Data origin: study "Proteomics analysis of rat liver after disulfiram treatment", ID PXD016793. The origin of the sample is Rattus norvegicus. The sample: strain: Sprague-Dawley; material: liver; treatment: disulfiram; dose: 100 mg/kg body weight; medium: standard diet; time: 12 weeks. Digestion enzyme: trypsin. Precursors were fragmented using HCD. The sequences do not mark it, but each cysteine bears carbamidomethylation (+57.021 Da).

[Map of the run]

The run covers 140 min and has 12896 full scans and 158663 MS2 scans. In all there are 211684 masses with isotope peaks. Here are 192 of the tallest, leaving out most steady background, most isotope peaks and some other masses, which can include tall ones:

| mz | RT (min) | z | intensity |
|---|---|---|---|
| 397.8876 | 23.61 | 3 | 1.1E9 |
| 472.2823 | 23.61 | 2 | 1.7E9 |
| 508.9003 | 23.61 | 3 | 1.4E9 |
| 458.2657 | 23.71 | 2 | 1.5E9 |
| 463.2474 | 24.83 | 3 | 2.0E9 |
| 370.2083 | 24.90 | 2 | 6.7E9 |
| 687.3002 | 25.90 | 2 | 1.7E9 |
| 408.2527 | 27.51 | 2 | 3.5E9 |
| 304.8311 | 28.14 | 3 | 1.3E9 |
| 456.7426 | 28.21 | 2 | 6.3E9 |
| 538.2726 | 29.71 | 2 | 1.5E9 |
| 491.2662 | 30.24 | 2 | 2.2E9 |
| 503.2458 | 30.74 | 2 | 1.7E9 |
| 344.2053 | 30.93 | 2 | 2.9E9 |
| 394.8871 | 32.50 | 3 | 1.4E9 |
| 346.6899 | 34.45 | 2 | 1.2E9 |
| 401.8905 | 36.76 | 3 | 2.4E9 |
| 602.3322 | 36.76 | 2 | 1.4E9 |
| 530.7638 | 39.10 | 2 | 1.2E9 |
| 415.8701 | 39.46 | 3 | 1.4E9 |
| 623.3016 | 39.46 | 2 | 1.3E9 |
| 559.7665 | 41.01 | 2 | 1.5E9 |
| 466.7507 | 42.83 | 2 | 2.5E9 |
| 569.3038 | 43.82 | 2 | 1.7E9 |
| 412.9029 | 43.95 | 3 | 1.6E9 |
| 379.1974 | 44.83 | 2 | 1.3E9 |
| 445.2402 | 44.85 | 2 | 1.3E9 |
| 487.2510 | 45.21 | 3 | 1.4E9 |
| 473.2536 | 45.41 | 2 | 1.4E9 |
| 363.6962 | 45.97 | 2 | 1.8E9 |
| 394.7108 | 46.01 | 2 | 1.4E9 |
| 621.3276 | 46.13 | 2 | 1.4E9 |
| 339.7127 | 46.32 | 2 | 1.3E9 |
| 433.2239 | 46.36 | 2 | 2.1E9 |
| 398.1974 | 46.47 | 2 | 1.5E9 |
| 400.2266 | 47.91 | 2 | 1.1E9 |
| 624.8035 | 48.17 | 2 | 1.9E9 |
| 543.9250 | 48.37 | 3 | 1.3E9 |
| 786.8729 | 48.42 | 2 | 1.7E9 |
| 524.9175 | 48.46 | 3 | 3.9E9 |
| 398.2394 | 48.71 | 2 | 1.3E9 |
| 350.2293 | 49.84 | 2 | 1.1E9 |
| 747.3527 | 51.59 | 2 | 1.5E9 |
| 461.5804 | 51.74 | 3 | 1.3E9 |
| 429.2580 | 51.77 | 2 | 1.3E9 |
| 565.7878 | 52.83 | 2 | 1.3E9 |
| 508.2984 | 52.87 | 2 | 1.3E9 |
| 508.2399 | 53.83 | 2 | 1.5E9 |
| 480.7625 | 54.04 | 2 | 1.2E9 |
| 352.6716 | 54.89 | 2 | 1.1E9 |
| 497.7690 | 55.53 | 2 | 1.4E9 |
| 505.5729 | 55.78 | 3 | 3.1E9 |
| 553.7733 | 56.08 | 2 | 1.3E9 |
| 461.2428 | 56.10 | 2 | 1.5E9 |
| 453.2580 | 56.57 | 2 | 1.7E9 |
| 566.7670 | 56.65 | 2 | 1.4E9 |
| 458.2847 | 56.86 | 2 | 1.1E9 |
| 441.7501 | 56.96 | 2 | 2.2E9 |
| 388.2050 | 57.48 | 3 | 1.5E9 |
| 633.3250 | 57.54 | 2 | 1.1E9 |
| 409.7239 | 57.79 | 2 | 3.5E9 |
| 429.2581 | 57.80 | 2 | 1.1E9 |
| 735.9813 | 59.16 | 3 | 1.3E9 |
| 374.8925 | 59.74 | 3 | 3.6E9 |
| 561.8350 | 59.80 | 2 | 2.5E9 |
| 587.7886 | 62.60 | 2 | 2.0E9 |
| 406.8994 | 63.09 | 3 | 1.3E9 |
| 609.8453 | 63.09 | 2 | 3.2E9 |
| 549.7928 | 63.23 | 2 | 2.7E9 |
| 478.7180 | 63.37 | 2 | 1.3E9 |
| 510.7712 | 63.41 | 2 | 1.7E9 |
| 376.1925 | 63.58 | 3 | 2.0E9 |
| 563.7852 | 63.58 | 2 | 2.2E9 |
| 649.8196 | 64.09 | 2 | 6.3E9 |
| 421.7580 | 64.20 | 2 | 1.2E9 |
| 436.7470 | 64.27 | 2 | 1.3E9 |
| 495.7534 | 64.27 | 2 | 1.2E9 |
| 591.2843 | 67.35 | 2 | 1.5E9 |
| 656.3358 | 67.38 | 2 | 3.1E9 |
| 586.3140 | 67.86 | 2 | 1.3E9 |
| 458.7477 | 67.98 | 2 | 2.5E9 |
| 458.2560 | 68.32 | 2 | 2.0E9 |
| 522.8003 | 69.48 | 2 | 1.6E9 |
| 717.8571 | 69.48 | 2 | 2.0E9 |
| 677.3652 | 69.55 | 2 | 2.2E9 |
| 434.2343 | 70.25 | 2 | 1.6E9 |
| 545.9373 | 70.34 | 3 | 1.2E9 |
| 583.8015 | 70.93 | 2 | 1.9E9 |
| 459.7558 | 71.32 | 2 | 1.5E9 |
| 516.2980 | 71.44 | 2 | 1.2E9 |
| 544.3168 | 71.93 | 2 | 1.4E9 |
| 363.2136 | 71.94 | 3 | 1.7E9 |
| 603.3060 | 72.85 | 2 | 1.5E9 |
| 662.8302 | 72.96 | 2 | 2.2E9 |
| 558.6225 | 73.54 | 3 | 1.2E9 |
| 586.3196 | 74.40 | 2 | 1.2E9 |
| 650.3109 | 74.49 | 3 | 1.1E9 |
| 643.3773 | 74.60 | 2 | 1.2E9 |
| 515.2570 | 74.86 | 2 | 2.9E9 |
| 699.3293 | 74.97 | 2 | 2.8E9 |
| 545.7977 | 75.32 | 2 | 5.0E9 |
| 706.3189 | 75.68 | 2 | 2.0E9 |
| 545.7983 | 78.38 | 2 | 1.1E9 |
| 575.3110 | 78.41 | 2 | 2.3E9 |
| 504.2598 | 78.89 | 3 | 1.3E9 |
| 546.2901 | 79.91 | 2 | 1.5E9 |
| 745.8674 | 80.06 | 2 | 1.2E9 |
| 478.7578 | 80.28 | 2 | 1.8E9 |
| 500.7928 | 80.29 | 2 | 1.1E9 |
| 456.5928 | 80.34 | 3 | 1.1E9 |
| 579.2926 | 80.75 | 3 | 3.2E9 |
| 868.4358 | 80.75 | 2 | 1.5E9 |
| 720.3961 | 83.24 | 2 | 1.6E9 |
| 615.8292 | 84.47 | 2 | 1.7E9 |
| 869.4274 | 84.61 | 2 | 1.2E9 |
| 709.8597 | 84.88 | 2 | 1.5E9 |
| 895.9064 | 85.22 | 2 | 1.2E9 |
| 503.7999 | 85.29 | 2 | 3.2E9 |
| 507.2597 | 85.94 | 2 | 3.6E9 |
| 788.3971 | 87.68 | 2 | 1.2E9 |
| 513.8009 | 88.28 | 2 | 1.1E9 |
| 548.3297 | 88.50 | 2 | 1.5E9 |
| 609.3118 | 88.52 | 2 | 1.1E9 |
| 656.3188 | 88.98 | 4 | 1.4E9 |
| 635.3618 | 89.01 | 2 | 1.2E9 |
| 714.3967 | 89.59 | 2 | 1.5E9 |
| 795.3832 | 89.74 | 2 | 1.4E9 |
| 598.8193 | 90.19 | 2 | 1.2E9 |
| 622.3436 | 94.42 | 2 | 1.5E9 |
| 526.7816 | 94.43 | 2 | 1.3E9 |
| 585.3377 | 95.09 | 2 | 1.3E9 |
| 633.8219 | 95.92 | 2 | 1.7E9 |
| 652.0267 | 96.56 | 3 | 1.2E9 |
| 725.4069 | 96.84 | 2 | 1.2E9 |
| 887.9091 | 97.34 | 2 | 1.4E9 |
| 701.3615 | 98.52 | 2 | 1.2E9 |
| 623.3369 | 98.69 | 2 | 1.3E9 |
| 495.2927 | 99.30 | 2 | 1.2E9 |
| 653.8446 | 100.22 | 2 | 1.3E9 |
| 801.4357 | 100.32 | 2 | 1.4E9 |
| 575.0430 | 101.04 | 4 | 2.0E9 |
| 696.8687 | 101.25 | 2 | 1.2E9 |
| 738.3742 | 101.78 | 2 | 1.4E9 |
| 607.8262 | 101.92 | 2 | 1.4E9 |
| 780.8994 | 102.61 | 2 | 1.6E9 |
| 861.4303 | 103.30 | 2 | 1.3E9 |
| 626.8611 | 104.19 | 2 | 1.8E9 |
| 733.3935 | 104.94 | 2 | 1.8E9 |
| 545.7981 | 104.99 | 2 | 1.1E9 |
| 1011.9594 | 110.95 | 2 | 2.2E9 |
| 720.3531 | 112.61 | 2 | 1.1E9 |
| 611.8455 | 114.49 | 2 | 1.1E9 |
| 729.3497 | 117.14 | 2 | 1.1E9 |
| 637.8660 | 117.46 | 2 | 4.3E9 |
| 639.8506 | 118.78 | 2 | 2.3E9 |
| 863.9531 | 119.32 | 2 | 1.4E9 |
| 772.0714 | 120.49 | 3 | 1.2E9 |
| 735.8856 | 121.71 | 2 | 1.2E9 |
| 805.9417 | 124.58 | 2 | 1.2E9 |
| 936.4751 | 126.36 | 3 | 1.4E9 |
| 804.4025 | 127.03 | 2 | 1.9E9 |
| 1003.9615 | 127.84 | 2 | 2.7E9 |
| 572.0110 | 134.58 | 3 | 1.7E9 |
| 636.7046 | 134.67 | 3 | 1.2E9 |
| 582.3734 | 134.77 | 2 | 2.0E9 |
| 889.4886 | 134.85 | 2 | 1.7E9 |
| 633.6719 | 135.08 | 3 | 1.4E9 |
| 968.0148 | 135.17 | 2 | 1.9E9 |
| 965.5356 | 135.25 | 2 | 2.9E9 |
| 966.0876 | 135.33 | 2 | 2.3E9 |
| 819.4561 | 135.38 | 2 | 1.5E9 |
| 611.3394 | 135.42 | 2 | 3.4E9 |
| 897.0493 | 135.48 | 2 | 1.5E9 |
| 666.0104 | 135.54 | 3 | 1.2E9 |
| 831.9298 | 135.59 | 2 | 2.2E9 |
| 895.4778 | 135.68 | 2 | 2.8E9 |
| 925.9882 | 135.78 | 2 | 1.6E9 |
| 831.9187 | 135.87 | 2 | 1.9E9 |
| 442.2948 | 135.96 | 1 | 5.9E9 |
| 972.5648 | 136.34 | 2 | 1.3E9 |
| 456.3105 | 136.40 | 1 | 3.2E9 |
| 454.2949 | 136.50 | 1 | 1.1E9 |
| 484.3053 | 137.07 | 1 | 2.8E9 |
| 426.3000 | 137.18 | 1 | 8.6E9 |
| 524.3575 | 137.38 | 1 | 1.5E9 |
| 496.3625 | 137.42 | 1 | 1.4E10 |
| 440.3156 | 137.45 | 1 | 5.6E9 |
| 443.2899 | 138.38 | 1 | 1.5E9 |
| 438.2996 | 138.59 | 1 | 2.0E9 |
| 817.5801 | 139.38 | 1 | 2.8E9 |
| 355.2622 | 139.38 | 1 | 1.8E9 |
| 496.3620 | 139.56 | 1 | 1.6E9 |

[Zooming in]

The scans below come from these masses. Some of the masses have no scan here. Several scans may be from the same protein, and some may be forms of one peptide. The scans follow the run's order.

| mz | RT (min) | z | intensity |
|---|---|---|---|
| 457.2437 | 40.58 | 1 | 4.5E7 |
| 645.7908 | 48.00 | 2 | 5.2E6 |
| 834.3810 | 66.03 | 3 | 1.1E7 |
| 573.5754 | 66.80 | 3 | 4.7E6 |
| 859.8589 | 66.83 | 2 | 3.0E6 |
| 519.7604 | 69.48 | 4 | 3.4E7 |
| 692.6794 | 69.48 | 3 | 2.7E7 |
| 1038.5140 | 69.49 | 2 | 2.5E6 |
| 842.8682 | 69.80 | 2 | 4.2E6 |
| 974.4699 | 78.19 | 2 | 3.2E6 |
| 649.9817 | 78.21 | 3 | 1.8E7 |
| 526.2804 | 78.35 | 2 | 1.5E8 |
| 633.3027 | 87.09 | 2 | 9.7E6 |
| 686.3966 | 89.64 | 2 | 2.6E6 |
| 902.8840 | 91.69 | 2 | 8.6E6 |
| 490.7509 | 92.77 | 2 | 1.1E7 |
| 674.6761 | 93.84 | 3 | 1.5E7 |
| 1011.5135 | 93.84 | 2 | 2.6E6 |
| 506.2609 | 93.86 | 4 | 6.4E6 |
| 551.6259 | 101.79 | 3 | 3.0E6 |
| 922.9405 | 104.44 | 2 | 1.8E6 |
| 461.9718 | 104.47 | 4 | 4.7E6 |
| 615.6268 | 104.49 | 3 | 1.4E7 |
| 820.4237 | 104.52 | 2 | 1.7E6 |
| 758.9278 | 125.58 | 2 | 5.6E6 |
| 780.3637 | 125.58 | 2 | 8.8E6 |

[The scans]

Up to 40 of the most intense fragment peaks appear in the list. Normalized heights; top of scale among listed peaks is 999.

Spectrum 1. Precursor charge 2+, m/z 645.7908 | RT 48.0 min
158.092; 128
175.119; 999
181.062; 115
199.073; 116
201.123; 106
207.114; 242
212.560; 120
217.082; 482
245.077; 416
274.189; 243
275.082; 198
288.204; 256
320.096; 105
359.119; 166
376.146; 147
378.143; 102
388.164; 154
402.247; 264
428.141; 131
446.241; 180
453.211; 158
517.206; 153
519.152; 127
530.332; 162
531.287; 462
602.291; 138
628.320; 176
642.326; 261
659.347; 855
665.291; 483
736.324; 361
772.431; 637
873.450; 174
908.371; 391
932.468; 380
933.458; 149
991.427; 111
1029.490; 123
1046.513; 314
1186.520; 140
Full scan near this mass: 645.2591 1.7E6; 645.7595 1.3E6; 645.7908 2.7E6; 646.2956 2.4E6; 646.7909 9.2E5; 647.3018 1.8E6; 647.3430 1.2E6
Ion assignments: y1-NH3 = 158.092; y1 = 175.119; a2 = 217.082; b2 = 245.077; y2 = 274.189; int. NC = 275.082; b3 = 359.119; int. NCL = 388.164; y3 = 402.247; int. ENCL = 517.206; b4 = 519.152; y4 = 531.287; y5-NH3 = 642.326; y5 = 659.347; y6 = 772.431; y7 = 932.468; y8-NH3 = 1029.490; y8 = 1046.513
Possible identities:
  DENCLQEQVR 99%
Protein: Fibrinogen-like protein 1 (Fgl1, Q5M8C6)

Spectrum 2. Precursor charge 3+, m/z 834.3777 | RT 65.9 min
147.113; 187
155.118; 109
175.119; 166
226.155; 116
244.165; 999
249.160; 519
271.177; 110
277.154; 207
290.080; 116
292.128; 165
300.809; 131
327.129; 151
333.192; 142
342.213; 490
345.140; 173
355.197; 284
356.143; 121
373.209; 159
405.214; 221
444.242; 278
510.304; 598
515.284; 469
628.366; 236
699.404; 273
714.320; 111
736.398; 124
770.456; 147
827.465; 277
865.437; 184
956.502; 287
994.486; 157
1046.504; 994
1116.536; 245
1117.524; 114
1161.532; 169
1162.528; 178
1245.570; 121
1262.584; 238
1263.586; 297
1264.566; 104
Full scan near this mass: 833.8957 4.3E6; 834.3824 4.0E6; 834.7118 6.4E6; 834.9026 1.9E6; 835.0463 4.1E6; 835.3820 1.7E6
Ion assignments: y1 = 147.113; y2-H2O = 226.155; y2 = 244.165; b3 = 271.177; int. EC = 290.080; b4 = 342.213; y3-H2O = 355.197; int. PEE = 356.143; y3 = 373.209; y4 = 444.242; b6 = 510.304; y5 = 515.284; y6 = 628.366; y7 = 699.404; b8 = 736.398; y8 = 827.465; b9 = 865.437; y9 = 956.502; b10 = 994.486; y10 = 1116.536; y11 = 1245.570
Possible identities:
  KAAAPAPEEEM(ox)DECEQALAAEPK 99%
Protein: Elongation factor 1-gamma (Eef1g, Q68FR6)

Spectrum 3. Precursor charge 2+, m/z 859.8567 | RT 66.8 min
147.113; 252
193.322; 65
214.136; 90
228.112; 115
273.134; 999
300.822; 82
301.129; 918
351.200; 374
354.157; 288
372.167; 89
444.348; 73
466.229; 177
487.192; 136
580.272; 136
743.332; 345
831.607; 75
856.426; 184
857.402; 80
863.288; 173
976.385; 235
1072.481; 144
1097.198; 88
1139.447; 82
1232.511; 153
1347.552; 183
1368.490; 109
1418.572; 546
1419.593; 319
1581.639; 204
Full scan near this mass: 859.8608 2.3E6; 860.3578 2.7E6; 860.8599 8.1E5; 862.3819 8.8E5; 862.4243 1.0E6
Ion assignments: y1 = 147.113; a2 = 273.134; b2 = 301.129; y3 = 351.200; b3-H2O = 354.157; b3 = 372.167; y4 = 466.229; b4 = 487.192; y5 = 580.272; y6 = 743.332; y7 = 856.426; b7 = 863.288; b8 = 976.385; y9 = 1072.481; b9 = 1139.447; y10 = 1232.511; y11 = 1347.552; b11 = 1368.490; y12 = 1418.572; y13 = 1581.639
Possible identities:
  HYADCSEIYNDGFK 99%
Protein: Fibrinogen-like protein 1 (Fgl1, Q5M8C6)

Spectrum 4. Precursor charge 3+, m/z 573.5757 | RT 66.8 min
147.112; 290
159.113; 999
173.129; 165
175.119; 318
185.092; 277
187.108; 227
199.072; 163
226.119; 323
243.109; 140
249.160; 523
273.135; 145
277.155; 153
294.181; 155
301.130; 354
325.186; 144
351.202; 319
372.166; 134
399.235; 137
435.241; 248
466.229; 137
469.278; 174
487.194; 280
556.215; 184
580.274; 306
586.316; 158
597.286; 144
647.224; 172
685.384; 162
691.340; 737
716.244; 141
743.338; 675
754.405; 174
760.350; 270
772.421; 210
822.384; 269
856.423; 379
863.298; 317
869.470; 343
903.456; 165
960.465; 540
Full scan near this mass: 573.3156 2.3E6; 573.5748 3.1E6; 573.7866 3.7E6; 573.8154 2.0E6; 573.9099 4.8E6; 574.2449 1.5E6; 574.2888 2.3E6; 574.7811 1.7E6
The same neutral mass as scan 3, in a different charge state and at about the same time. The peaks in common include that scan's b4, b7, y1, y3, y4, y5, y6 and y7.
Ion assignments: y1 = 147.112; a2 = 273.135; y2-NH3 = 277.155; y2 = 294.181; b2 = 301.130; y3 = 351.202; b3 = 372.166; y4 = 466.229; b4 = 487.194; y5 = 580.274; b5 = 647.224; b6-H2O = 716.244; y6 = 743.338; y7 = 856.423; b7 = 863.298
Possible identities:
  HYADCSEIYNDGFK 99%
Protein: Fibrinogen-like protein 1 (Fgl1, Q5M8C6)

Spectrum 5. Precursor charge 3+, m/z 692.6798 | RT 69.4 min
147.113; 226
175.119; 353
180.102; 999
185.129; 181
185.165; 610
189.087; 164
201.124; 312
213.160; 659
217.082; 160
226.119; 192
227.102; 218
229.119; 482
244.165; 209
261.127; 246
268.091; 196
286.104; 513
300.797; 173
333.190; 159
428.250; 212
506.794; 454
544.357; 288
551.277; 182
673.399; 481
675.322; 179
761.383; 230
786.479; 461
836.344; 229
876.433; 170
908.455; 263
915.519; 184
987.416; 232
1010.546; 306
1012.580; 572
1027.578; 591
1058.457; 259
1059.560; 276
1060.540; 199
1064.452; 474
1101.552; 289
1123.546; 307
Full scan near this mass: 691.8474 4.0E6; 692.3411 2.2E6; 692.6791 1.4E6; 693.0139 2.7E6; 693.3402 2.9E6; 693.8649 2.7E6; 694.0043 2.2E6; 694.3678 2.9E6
Ion assignments: y1 = 147.113; a2 = 201.124; b2 = 229.119; y8(2+) = 506.794; y4 = 544.357; y5 = 673.399; y6 = 786.479; y7 = 915.519; y8 = 1012.580; b9 = 1064.452
Possible identities:
  LDADKYENDPELEQIRK 90%
Protein: Acireductone dioxygenase (Adi1, Q562C9)
Probably co-isolated: IM(ox)NTFSVM(ox)PSPK (2+, m/z 692.34): y2 = 244.165; b2 = 261.127; y4 = 428.250; y7 = 761.383; y8 = 908.455; y10 = 1123.546

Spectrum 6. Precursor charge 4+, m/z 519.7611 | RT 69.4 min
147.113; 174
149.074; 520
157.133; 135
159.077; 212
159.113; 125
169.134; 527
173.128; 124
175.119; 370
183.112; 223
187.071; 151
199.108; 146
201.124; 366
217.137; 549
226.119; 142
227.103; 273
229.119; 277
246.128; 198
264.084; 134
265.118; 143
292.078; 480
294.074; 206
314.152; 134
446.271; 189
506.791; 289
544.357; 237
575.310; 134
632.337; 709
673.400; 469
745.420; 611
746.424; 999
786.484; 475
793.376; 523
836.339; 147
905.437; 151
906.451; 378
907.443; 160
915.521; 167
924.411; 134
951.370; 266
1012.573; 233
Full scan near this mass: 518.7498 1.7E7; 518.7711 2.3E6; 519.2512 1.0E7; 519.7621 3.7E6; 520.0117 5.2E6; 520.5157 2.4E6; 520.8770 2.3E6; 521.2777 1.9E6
The same neutral mass as scan 5, at another charge and at about the same time. Recurring here: scan 5's b2, y1, y4, y5, y6, y7, y8 and y8(2+).
Ion assignments: y1 = 147.113; a2 = 201.124; b2 = 229.119; y8(2+) = 506.791; y4 = 544.357; y5 = 673.400; y6 = 786.484; y7 = 915.521; y8 = 1012.573
Possible identities:
  LDADKYENDPELEQIRK 90%
Protein: Acireductone dioxygenase (Adi1, Q562C9)

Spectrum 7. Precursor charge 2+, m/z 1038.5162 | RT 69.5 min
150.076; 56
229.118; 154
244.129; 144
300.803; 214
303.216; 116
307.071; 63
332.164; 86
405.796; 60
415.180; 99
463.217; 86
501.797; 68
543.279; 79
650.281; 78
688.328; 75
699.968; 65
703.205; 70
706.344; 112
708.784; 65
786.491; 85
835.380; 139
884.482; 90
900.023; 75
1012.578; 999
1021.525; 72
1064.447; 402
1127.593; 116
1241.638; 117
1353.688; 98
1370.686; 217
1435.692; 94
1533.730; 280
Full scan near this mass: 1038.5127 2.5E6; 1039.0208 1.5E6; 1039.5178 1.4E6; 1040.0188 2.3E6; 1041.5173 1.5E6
The same neutral mass as scan 5, in a different charge state and at about the same time. Shared peaks include that scan's b2, b9, y6 and y8.
Ion assignments: b2 = 229.118; int. DK = 244.129; y2 = 303.216; b4 = 415.180; b5 = 543.279; b6-H2O = 688.328; b6 = 706.344; y6 = 786.491; b7 = 835.380; y8 = 1012.578; b9 = 1064.447; y9 = 1127.593; y10 = 1241.638; y11-NH3 = 1353.688; y11 = 1370.686; y12 = 1533.730
Possible identities:
  LDADKYENDPELEQIRK 99%
Protein: Acireductone dioxygenase (Adi1, Q562C9)

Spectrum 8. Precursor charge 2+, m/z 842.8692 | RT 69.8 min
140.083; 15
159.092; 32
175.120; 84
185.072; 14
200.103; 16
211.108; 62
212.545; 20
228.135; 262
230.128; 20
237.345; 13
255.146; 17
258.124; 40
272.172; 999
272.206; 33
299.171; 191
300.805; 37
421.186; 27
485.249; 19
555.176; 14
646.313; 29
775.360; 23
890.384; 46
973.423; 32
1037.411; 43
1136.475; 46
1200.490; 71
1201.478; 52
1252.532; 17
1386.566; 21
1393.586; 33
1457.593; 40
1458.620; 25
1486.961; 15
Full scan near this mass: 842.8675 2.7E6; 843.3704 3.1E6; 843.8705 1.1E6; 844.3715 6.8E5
Ion assignments: immonium W = 159.092; y1 = 175.120; int. QA = 200.103; b2-NH3 = 211.108; b2 = 228.135; int. AW-CO = 230.128; y2-NH3 = 255.146; int. AW = 258.124; y2 = 272.172; b3 = 299.171; int. AWY = 421.186; b4 = 485.249; int. YM(ox)DE = 555.176; y6 = 646.313; y7 = 775.360; y8 = 890.384; y9-CH4SO = 973.423; y9 = 1037.411; y10 = 1200.490; y11 = 1386.566; y12 = 1457.593
Possible identities:
  VQAWYM(ox)DESTADPR 99%
Protein: Acireductone dioxygenase (Adi1, Q562C9)

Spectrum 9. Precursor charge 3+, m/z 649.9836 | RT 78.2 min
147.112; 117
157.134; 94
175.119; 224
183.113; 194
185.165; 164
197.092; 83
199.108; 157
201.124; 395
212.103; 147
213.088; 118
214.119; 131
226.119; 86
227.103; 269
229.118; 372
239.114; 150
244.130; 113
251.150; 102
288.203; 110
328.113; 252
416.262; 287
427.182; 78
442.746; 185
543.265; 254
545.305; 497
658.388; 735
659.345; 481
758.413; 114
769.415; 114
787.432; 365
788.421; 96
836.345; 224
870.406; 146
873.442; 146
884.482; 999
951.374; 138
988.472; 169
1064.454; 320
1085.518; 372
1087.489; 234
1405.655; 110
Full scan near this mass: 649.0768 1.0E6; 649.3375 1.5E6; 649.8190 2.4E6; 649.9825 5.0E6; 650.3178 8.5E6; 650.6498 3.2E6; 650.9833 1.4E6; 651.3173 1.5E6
Compared with scan 6, the neutral mass is about 128.09 Da lighter. Shared peaks include scan 6's b2. Shifted by that mass: scan 6's y4 to 416.262 (y3 here), y5 to 545.305 (y4 here), y6 to 658.388 (y5 here), y7 to 787.432 (y6 here), y8 to 884.482 (y7 here).
Ion assignments: y1 = 175.119; int. PE-CO = 199.108; a2 = 201.124; int. DP = 213.088; int. PE = 227.103; b2 = 229.118; int. DK = 244.130; y2 = 288.203; y3 = 416.262; y7(2+) = 442.746; y4 = 545.305; y5 = 658.388; y6-H2O = 769.415; y6 = 787.432; y7 = 884.482; b9 = 1064.454; y11 = 1405.655
Possible identities:
  LDADKYENDPELEQIR 99%
Protein: Acireductone dioxygenase (Adi1, Q562C9)
Probably co-isolated: VNPDDVGGEALGR (2+, m/z 649.82): b2 = 214.119; y7 = 659.345; y8 = 758.413; y9 = 873.442; y10 = 988.472; y11 = 1085.518

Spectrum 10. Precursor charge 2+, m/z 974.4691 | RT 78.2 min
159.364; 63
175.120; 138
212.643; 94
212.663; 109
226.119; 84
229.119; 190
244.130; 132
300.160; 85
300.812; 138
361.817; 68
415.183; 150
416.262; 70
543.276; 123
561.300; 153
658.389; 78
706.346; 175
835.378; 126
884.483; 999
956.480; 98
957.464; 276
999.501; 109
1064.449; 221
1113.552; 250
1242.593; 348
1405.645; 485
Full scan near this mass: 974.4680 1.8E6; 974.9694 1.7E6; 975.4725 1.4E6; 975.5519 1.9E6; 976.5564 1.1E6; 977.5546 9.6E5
The same neutral mass as scan 9, in a different charge state and at about the same time. The peaks in common include that scan's b2, b9, y1, y3, y5, y7 and y11.
Ion assignments: y1 = 175.120; b2 = 229.119; int. DK = 244.130; b3 = 300.160; b4 = 415.183; y3 = 416.262; b5 = 543.276; y5 = 658.389; b6 = 706.346; b7 = 835.378; y7 = 884.483; y8 = 999.501; b9 = 1064.449; y9 = 1113.552; y10 = 1242.593; y11 = 1405.645
Possible identities:
  LDADKYENDPELEQIR 99%
Protein: Acireductone dioxygenase (Adi1, Q562C9)

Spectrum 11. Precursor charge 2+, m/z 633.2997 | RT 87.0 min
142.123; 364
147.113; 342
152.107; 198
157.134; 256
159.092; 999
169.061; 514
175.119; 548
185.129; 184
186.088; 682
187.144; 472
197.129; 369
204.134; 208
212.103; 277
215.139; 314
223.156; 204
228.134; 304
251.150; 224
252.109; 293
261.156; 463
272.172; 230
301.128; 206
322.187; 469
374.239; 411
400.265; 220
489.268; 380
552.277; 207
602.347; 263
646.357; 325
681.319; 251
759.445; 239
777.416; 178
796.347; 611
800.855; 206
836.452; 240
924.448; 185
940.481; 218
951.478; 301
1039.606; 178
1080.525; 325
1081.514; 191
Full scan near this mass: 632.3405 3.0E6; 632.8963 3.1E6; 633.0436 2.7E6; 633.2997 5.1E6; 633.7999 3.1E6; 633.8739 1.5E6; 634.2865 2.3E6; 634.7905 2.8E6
Ion assignments: y1 = 147.113; b2-NH3 = 169.061; b2 = 186.088; y2 = 204.134; int. LGG = 228.134; y3 = 261.156; y4 = 374.239; y5 = 489.268; y6 = 602.347; y8 = 836.452; y9 = 951.478; y10 = 1080.525
Possible identities:
  GQEDSFIDLGGK 90%
Protein: Fibrinogen-like protein 1 (Fgl1, Q5M8C6)

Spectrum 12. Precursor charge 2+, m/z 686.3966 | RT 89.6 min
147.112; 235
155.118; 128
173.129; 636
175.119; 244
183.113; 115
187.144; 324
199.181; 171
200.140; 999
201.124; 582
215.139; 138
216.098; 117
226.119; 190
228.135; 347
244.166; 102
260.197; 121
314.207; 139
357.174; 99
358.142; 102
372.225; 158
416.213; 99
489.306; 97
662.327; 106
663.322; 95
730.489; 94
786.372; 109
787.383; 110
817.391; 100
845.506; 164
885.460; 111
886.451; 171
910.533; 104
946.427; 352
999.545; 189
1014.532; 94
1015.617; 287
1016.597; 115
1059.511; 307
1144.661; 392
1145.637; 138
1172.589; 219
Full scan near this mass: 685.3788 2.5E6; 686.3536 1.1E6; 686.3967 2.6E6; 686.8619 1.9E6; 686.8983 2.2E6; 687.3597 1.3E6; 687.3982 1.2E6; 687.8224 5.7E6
Ion assignments: y1 = 147.112; a2 = 200.140; b2 = 228.135; y2 = 260.197; b3 = 357.174; y4 = 489.306; y6 = 730.489; y7 = 845.506; y9 = 1015.617; y10 = 1144.661
Possible identities:
  NIEGIDKLTQLK 99%
Protein: Protein phosphatase 1 regulatory subunit 7 (Ppp1r7, Q5HZV9)

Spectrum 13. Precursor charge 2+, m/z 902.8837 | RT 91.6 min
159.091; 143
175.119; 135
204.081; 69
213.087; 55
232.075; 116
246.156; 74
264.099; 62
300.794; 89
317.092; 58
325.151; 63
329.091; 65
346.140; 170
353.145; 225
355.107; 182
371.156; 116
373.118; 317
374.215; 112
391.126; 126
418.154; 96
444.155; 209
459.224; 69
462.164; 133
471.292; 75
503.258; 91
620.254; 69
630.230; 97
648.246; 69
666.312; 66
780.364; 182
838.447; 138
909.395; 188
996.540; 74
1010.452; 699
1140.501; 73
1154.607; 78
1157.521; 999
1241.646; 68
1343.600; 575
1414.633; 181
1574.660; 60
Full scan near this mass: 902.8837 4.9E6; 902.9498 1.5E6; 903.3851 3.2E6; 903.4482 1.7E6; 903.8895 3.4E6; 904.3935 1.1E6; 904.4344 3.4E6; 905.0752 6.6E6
Ion assignments: immonium W = 159.091; y1 = 175.119; int. CA-CO = 204.081; b2-H2O = 213.087; int. CA = 232.075; y2 = 246.156; b3-H2O = 373.118; y3 = 374.215; b3 = 391.126; int. CAW = 418.154; b4-H2O = 444.155; b4 = 462.164; y4 = 503.258; b5-H2O = 630.230; b5 = 648.246; y5 = 666.312; y6 = 780.364; y7 = 909.395; y8 = 1010.452; y9-NH3 = 1140.501; y9 = 1157.521; y10 = 1343.600; y11 = 1414.633; y12 = 1574.660
Possible identities:
  ETCAWFTENYEQAR 99%
Protein: GDP-L-fucose synthase (Gfus, G3V762)

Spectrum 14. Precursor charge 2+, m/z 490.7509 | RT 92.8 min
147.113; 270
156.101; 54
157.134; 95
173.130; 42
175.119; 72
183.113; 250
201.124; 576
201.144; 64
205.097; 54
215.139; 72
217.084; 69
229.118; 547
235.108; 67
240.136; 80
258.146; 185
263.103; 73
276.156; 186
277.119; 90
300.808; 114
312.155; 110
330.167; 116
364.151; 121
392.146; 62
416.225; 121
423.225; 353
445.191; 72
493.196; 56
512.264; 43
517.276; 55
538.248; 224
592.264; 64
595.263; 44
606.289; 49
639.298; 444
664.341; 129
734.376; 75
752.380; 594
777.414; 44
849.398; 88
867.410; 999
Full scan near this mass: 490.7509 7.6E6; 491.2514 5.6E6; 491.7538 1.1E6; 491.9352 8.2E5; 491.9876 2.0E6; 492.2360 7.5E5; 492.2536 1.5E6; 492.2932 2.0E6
Ion assignments: y1 = 147.113; a2 = 201.124; int. LT = 215.139; int. TD = 217.084; b2 = 229.118; int. DF-CO = 235.108; y2-H2O = 258.146; int. DF = 263.103; y2 = 276.156; int. FE = 277.119; int. DLT-H2O = 312.155; int. DLT = 330.167; int. TDF = 364.151; int. DFE = 392.146; y3 = 423.225; int. DLTD = 445.191; int. TDFE = 493.196; y4 = 538.248; y5 = 639.298; y6-H2O = 734.376; y6 = 752.380; y7-H2O = 849.398; y7 = 867.410
Possible identities:
  IDLTDFEK 99%
Protein: Fibrinogen-like protein 1 (Fgl1, Q5M8C6)

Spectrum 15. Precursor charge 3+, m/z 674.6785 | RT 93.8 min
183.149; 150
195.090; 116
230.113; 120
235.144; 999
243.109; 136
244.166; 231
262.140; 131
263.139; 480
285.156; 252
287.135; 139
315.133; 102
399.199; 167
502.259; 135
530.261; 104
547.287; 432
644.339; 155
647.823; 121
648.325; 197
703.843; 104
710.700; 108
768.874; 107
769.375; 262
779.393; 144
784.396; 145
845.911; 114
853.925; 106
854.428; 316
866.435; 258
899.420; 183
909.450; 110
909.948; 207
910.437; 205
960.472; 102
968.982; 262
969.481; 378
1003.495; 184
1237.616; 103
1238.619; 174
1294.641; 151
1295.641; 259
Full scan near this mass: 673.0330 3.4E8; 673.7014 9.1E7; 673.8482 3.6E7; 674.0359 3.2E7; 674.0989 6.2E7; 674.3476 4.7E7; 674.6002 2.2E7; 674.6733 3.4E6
Ion assignments: y9(2+) = 502.259; y7 = 779.393; y8 = 866.435; y9 = 1003.495
Possible identities:
  NVHINDNVLHSAFEVGTR 60%
Protein: GDP-L-fucose synthase (Gfus, G3V762), if the peptide is right

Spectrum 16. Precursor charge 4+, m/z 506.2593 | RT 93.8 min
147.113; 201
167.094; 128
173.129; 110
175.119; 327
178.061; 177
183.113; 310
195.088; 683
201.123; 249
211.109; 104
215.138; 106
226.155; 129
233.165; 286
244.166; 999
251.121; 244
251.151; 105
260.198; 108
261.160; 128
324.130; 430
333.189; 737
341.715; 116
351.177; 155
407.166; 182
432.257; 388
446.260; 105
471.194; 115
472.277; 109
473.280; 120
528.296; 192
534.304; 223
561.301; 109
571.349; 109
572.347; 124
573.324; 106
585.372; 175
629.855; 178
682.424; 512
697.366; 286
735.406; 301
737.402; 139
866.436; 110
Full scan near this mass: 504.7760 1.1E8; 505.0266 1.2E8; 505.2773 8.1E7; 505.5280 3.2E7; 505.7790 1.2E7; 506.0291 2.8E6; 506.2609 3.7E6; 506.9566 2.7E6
Ion assignments: y1 = 175.119; y3 = 333.189; b3 = 351.177; y4 = 432.257; y5 = 561.301; y8 = 866.436
Possible identities:
  NVHINDNVLHSAFEVGTR 90%
Protein: GDP-L-fucose synthase (Gfus, G3V762)

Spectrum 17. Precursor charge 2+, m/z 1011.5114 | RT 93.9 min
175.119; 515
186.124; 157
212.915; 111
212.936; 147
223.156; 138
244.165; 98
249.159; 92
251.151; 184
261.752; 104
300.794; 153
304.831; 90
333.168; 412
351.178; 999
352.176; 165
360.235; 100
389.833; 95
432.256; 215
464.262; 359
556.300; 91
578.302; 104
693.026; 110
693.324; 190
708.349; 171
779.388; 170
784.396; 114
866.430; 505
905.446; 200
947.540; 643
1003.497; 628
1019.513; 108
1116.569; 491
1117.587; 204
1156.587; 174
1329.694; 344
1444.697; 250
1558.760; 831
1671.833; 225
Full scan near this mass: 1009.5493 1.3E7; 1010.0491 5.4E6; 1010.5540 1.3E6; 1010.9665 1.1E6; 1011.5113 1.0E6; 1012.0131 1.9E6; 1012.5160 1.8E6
Same neutral mass as scan 16, in a different charge state and at about the same time. The peaks in common include scan 16's b3, y1, y4 and y8.
Ion assignments: y1 = 175.119; a2 = 186.124; int. HI-CO = 223.156; int. HI = 251.151; b3-H2O = 333.168; b3 = 351.178; y4 = 432.256; b4 = 464.262; b5 = 578.302; b6 = 693.324; y8 = 866.430; y9 = 1003.497; b9 = 1019.513; y10 = 1116.569; b10 = 1156.587; y12 = 1329.694; y13 = 1444.697; y14 = 1558.760; y15 = 1671.833
Possible identities:
  NVHINDNVLHSAFEVGTR 99%
Protein: GDP-L-fucose synthase (Gfus, G3V762)

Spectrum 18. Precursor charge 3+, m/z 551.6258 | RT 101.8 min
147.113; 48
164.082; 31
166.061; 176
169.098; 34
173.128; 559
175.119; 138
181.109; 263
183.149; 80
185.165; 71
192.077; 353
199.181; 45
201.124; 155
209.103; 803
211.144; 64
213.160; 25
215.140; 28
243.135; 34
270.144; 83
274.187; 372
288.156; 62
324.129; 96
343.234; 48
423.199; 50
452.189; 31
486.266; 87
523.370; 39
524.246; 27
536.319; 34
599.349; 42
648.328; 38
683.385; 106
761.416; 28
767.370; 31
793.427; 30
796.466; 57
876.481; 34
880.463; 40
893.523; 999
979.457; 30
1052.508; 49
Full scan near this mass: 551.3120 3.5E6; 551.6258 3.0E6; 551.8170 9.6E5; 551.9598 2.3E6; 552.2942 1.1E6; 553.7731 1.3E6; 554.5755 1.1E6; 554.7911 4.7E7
Ion assignments: a2 = 173.128; y1 = 175.119; b2 = 201.124; b3-H2O = 270.144; y2 = 274.187; b3 = 288.156; y4 = 486.266; y5 = 599.349; y7 = 793.427; y8 = 880.463; y10 = 1052.508
Possible identities:
  SLSLSLGDSGHLPDVR 99%
Protein: Plakophilin-3 (Pkp3, D3ZJ50)
Probably co-isolated: AHPLFTFLR (2+, m/z 551.31): b2 = 209.103; y4 = 536.319; y5 = 683.385; y6 = 796.466; y7 = 893.523

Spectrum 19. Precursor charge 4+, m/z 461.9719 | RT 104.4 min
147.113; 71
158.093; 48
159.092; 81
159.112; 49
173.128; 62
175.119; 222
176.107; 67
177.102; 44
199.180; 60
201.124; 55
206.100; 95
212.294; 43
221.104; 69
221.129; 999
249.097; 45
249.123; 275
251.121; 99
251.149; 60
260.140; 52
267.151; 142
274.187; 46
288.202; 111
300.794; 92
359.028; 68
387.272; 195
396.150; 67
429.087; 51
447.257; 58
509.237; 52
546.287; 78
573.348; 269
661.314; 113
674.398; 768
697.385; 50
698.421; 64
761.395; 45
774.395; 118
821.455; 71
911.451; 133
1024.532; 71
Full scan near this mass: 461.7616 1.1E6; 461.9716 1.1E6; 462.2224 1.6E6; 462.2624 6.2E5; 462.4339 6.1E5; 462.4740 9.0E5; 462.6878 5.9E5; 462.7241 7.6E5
Ion assignments: y1-NH3 = 158.093; y1 = 175.119; a2 = 251.121; y2 = 288.202; y4 = 546.287; y5 = 661.314; y6 = 774.395; y7 = 911.451; y8 = 1024.532
Possible identities:
  MFFEEHLHLDEEIR 99%
Protein: Acireductone dioxygenase (Adi1, Q562C9)

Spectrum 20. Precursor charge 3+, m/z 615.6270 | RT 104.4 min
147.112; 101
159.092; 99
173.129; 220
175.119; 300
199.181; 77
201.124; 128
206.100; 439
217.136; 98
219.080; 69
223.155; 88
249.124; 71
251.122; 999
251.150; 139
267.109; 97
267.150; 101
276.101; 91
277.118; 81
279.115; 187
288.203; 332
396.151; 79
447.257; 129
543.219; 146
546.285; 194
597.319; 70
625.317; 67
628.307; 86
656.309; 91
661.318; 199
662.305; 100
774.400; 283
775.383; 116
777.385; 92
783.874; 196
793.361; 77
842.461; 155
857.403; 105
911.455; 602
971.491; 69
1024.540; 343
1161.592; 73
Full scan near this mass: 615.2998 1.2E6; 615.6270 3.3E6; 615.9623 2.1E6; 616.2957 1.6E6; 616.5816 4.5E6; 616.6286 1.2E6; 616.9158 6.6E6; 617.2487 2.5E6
The same neutral mass as scan 19, in a different charge state and at about the same time. Recurring here: scan 19's y1, y2, y4, y5, y6, y7 and y8.
Ion assignments: y1 = 175.119; int. HL-CO = 223.155; int. FE-CO = 249.124; a2 = 251.122; int. HL = 251.150; int. EH = 267.109; int. FE = 277.118; b2 = 279.115; y2 = 288.203; int. EEH = 396.151; int. FEEH = 543.219; y4 = 546.285; y5 = 661.318; y6 = 774.400; y12-NH3(2+) = 775.383; y12(2+) = 783.874; y13(2+) = 857.403; y7 = 911.455; y8 = 1024.540; y9 = 1161.592
Possible identities:
  MFFEEHLHLDEEIR 99%
Protein: Acireductone dioxygenase (Adi1, Q562C9)

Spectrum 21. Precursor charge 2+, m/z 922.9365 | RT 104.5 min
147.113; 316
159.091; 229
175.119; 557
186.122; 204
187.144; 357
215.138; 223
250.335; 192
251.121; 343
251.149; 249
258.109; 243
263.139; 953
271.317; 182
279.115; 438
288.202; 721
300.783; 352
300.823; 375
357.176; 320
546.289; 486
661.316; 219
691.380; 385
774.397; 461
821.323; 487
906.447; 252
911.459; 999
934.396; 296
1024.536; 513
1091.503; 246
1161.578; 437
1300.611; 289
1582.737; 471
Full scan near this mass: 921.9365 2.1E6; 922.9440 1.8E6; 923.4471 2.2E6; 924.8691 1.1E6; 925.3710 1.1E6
Same neutral mass as scan 19, in a different charge state and at about the same time. The peaks in common include that scan's y1, y2, y4, y5, y6, y7 and y8.
Ion assignments: y1 = 175.119; a2 = 251.121; int. HL = 251.149; b2 = 279.115; y2 = 288.202; y4 = 546.289; y5 = 661.316; y6 = 774.397; b6 = 821.323; y7 = 911.459; b7 = 934.396; y8 = 1024.536; y9 = 1161.578
Possible identities:
  MFFEEHLHLDEEIR 99%
Protein: Acireductone dioxygenase (Adi1, Q562C9)

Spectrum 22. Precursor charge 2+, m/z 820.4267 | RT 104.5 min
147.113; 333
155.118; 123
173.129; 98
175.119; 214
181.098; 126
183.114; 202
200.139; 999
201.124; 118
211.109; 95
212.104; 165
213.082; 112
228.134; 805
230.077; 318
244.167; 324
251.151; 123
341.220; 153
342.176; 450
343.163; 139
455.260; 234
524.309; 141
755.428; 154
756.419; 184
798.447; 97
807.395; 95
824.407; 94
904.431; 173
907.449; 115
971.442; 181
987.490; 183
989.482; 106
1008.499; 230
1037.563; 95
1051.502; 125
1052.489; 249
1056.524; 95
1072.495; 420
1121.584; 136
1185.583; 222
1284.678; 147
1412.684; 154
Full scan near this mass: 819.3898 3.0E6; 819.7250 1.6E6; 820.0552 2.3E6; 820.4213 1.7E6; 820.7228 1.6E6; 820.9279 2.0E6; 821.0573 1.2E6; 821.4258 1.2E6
Ion assignments: y1 = 147.113; a2 = 200.139; b2-NH3 = 211.109; b2 = 228.134; int. INL = 341.220; b3 = 342.176; b4 = 455.260; y4 = 524.309; y7-NH3 = 807.395; y7 = 824.407; y8-CH4SO = 907.449; y8 = 971.442; y9-CH4SO = 1008.499; y9 = 1072.495; y10-CH4SO = 1121.584; y10 = 1185.583; y12 = 1412.684
Possible identities:
  NINLLTM(ox)QGDYTLK 90%
Protein: Fibrinogen-like protein 1 (Fgl1, Q5M8C6)

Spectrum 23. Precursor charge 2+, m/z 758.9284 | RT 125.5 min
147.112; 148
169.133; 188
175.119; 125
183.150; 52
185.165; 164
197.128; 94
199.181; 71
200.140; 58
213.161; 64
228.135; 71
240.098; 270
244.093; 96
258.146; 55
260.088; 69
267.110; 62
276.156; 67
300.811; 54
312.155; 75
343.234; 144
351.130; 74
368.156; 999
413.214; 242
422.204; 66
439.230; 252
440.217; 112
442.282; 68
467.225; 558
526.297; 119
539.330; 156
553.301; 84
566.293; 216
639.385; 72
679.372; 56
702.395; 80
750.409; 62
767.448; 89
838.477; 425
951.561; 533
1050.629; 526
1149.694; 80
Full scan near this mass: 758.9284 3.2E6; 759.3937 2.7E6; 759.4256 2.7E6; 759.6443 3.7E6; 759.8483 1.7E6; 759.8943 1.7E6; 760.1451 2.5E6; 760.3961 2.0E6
Ion assignments: y1 = 147.112; int. VI-CO = 185.165; int. QV-CO = 200.140; int. VI = 213.161; int. QV = 228.135; b2 = 240.098; y2-H2O = 258.146; int. HE = 267.110; y2 = 276.156; b3-NH3 = 351.130; b3 = 368.156; y3 = 413.214; a4 = 439.230; b4 = 467.225; y4 = 526.297; b5 = 566.293; y5 = 639.385; b6 = 679.372; b7 = 750.409; y7 = 838.477; y8 = 951.561; y9 = 1050.629; y10 = 1149.694
Possible identities:
  (pyro)-QQQVVIAQLLHEK 99%
Protein: Fibrinogen-like protein 1 (Fgl1, Q5M8C6)

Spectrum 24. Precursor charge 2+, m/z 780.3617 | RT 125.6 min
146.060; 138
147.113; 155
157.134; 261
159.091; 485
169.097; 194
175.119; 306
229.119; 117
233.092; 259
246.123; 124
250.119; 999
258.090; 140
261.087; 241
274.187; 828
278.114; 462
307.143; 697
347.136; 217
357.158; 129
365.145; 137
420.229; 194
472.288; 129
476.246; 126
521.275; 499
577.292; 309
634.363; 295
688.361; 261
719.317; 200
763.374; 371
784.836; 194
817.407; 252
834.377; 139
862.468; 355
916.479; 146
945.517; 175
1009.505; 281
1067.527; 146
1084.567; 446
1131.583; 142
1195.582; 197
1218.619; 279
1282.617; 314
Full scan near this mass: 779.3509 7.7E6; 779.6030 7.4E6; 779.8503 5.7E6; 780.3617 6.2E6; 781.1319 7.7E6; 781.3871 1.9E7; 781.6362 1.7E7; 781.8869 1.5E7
Ion assignments: y1 = 147.113; immonium W = 159.091; int. DI = 229.119; a2 = 250.119; b2-NH3 = 261.087; b2 = 278.114; y2 = 307.143; b3-H2O = 347.136; b3 = 365.145; y3 = 420.229; y4 = 521.275; y5 = 634.363; y7 = 862.468; y8 = 1009.505; y9-CH4SO = 1131.583; y9 = 1195.582; y10-CH4SO = 1218.619; y10 = 1282.617
Possible identities:
  NYSWM(ox)DIITICK 90%
Protein: Acireductone dioxygenase (Adi1, Q562C9)
Probably co-isolated: IKHPTYCYEMNMVVLSAPAVESELSPR (4+, m/z 781.14): y1 = 175.119; y4 = 472.288; y6 = 688.361; y7 = 817.407; y8 = 916.479; y10 = 1084.567

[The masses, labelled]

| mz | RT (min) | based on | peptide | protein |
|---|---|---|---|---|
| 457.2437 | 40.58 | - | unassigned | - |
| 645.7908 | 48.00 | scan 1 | DENCLQEQVR | Fgl1 |
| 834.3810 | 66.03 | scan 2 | KAAAPAPEEEM(ox)DECEQALAAEPK | Eef1g |
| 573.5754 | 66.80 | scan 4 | HYADCSEIYNDGFK | Fgl1 |
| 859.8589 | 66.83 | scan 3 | HYADCSEIYNDGFK | Fgl1 |
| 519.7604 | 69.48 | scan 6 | LDADKYENDPELEQIRK | Adi1 |
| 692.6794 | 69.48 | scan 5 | LDADKYENDPELEQIRK | Adi1 |
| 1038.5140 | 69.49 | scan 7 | LDADKYENDPELEQIRK | Adi1 |
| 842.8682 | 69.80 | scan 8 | VQAWYM(ox)DESTADPR | Adi1 |
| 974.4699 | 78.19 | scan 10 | LDADKYENDPELEQIR | Adi1 |
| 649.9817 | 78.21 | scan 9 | LDADKYENDPELEQIR | Adi1 |
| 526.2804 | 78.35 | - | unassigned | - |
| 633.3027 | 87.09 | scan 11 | GQEDSFIDLGGK | Fgl1 |
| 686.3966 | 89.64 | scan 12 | NIEGIDKLTQLK | Ppp1r7 |
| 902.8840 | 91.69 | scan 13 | ETCAWFTENYEQAR | Gfus |
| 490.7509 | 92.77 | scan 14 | IDLTDFEK | Fgl1 |
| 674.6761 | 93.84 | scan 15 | NVHINDNVLHSAFEVGTR (uncertain) | Gfus, if the peptide is right |
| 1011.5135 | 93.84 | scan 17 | NVHINDNVLHSAFEVGTR | Gfus |
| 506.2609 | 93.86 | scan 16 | NVHINDNVLHSAFEVGTR | Gfus |
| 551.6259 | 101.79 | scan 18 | SLSLSLGDSGHLPDVR | Pkp3 |
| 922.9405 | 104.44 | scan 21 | MFFEEHLHLDEEIR | Adi1 |
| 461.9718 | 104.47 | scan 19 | MFFEEHLHLDEEIR | Adi1 |
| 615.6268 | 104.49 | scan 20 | MFFEEHLHLDEEIR | Adi1 |
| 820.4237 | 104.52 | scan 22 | NINLLTM(ox)QGDYTLK | Fgl1 |
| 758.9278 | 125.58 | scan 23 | (pyro)-QQQVVIAQLLHEK | Fgl1 |
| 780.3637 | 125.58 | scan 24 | NYSWM(ox)DIITICK | Adi1 |

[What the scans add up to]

- Scans 1, 3, 4, 11, 14, 22 and 23: 6 peptides of Fibrinogen-like protein 1 (Fgl1, Q5M8C6). These scans cover residues 25-34, 48-60, 68-79, 81-94 and 162-183 of its 314 residues.
- Scans 5, 6, 7, 8, 9, 10, 19, 20, 21 and 24: 5 peptides of Acireductone dioxygenase (Adi1, Q562C9). These scans cover residues 2-15, 41-57, 60-71 and 83-96 of its 179 residues.
- Scans 13, 16 and 17: 2 peptides of GDP-L-fucose synthase (Gfus, G3V762). These scans cover residues 90-107 and 337-350 of its 351 residues. Scan 15 may belong here too.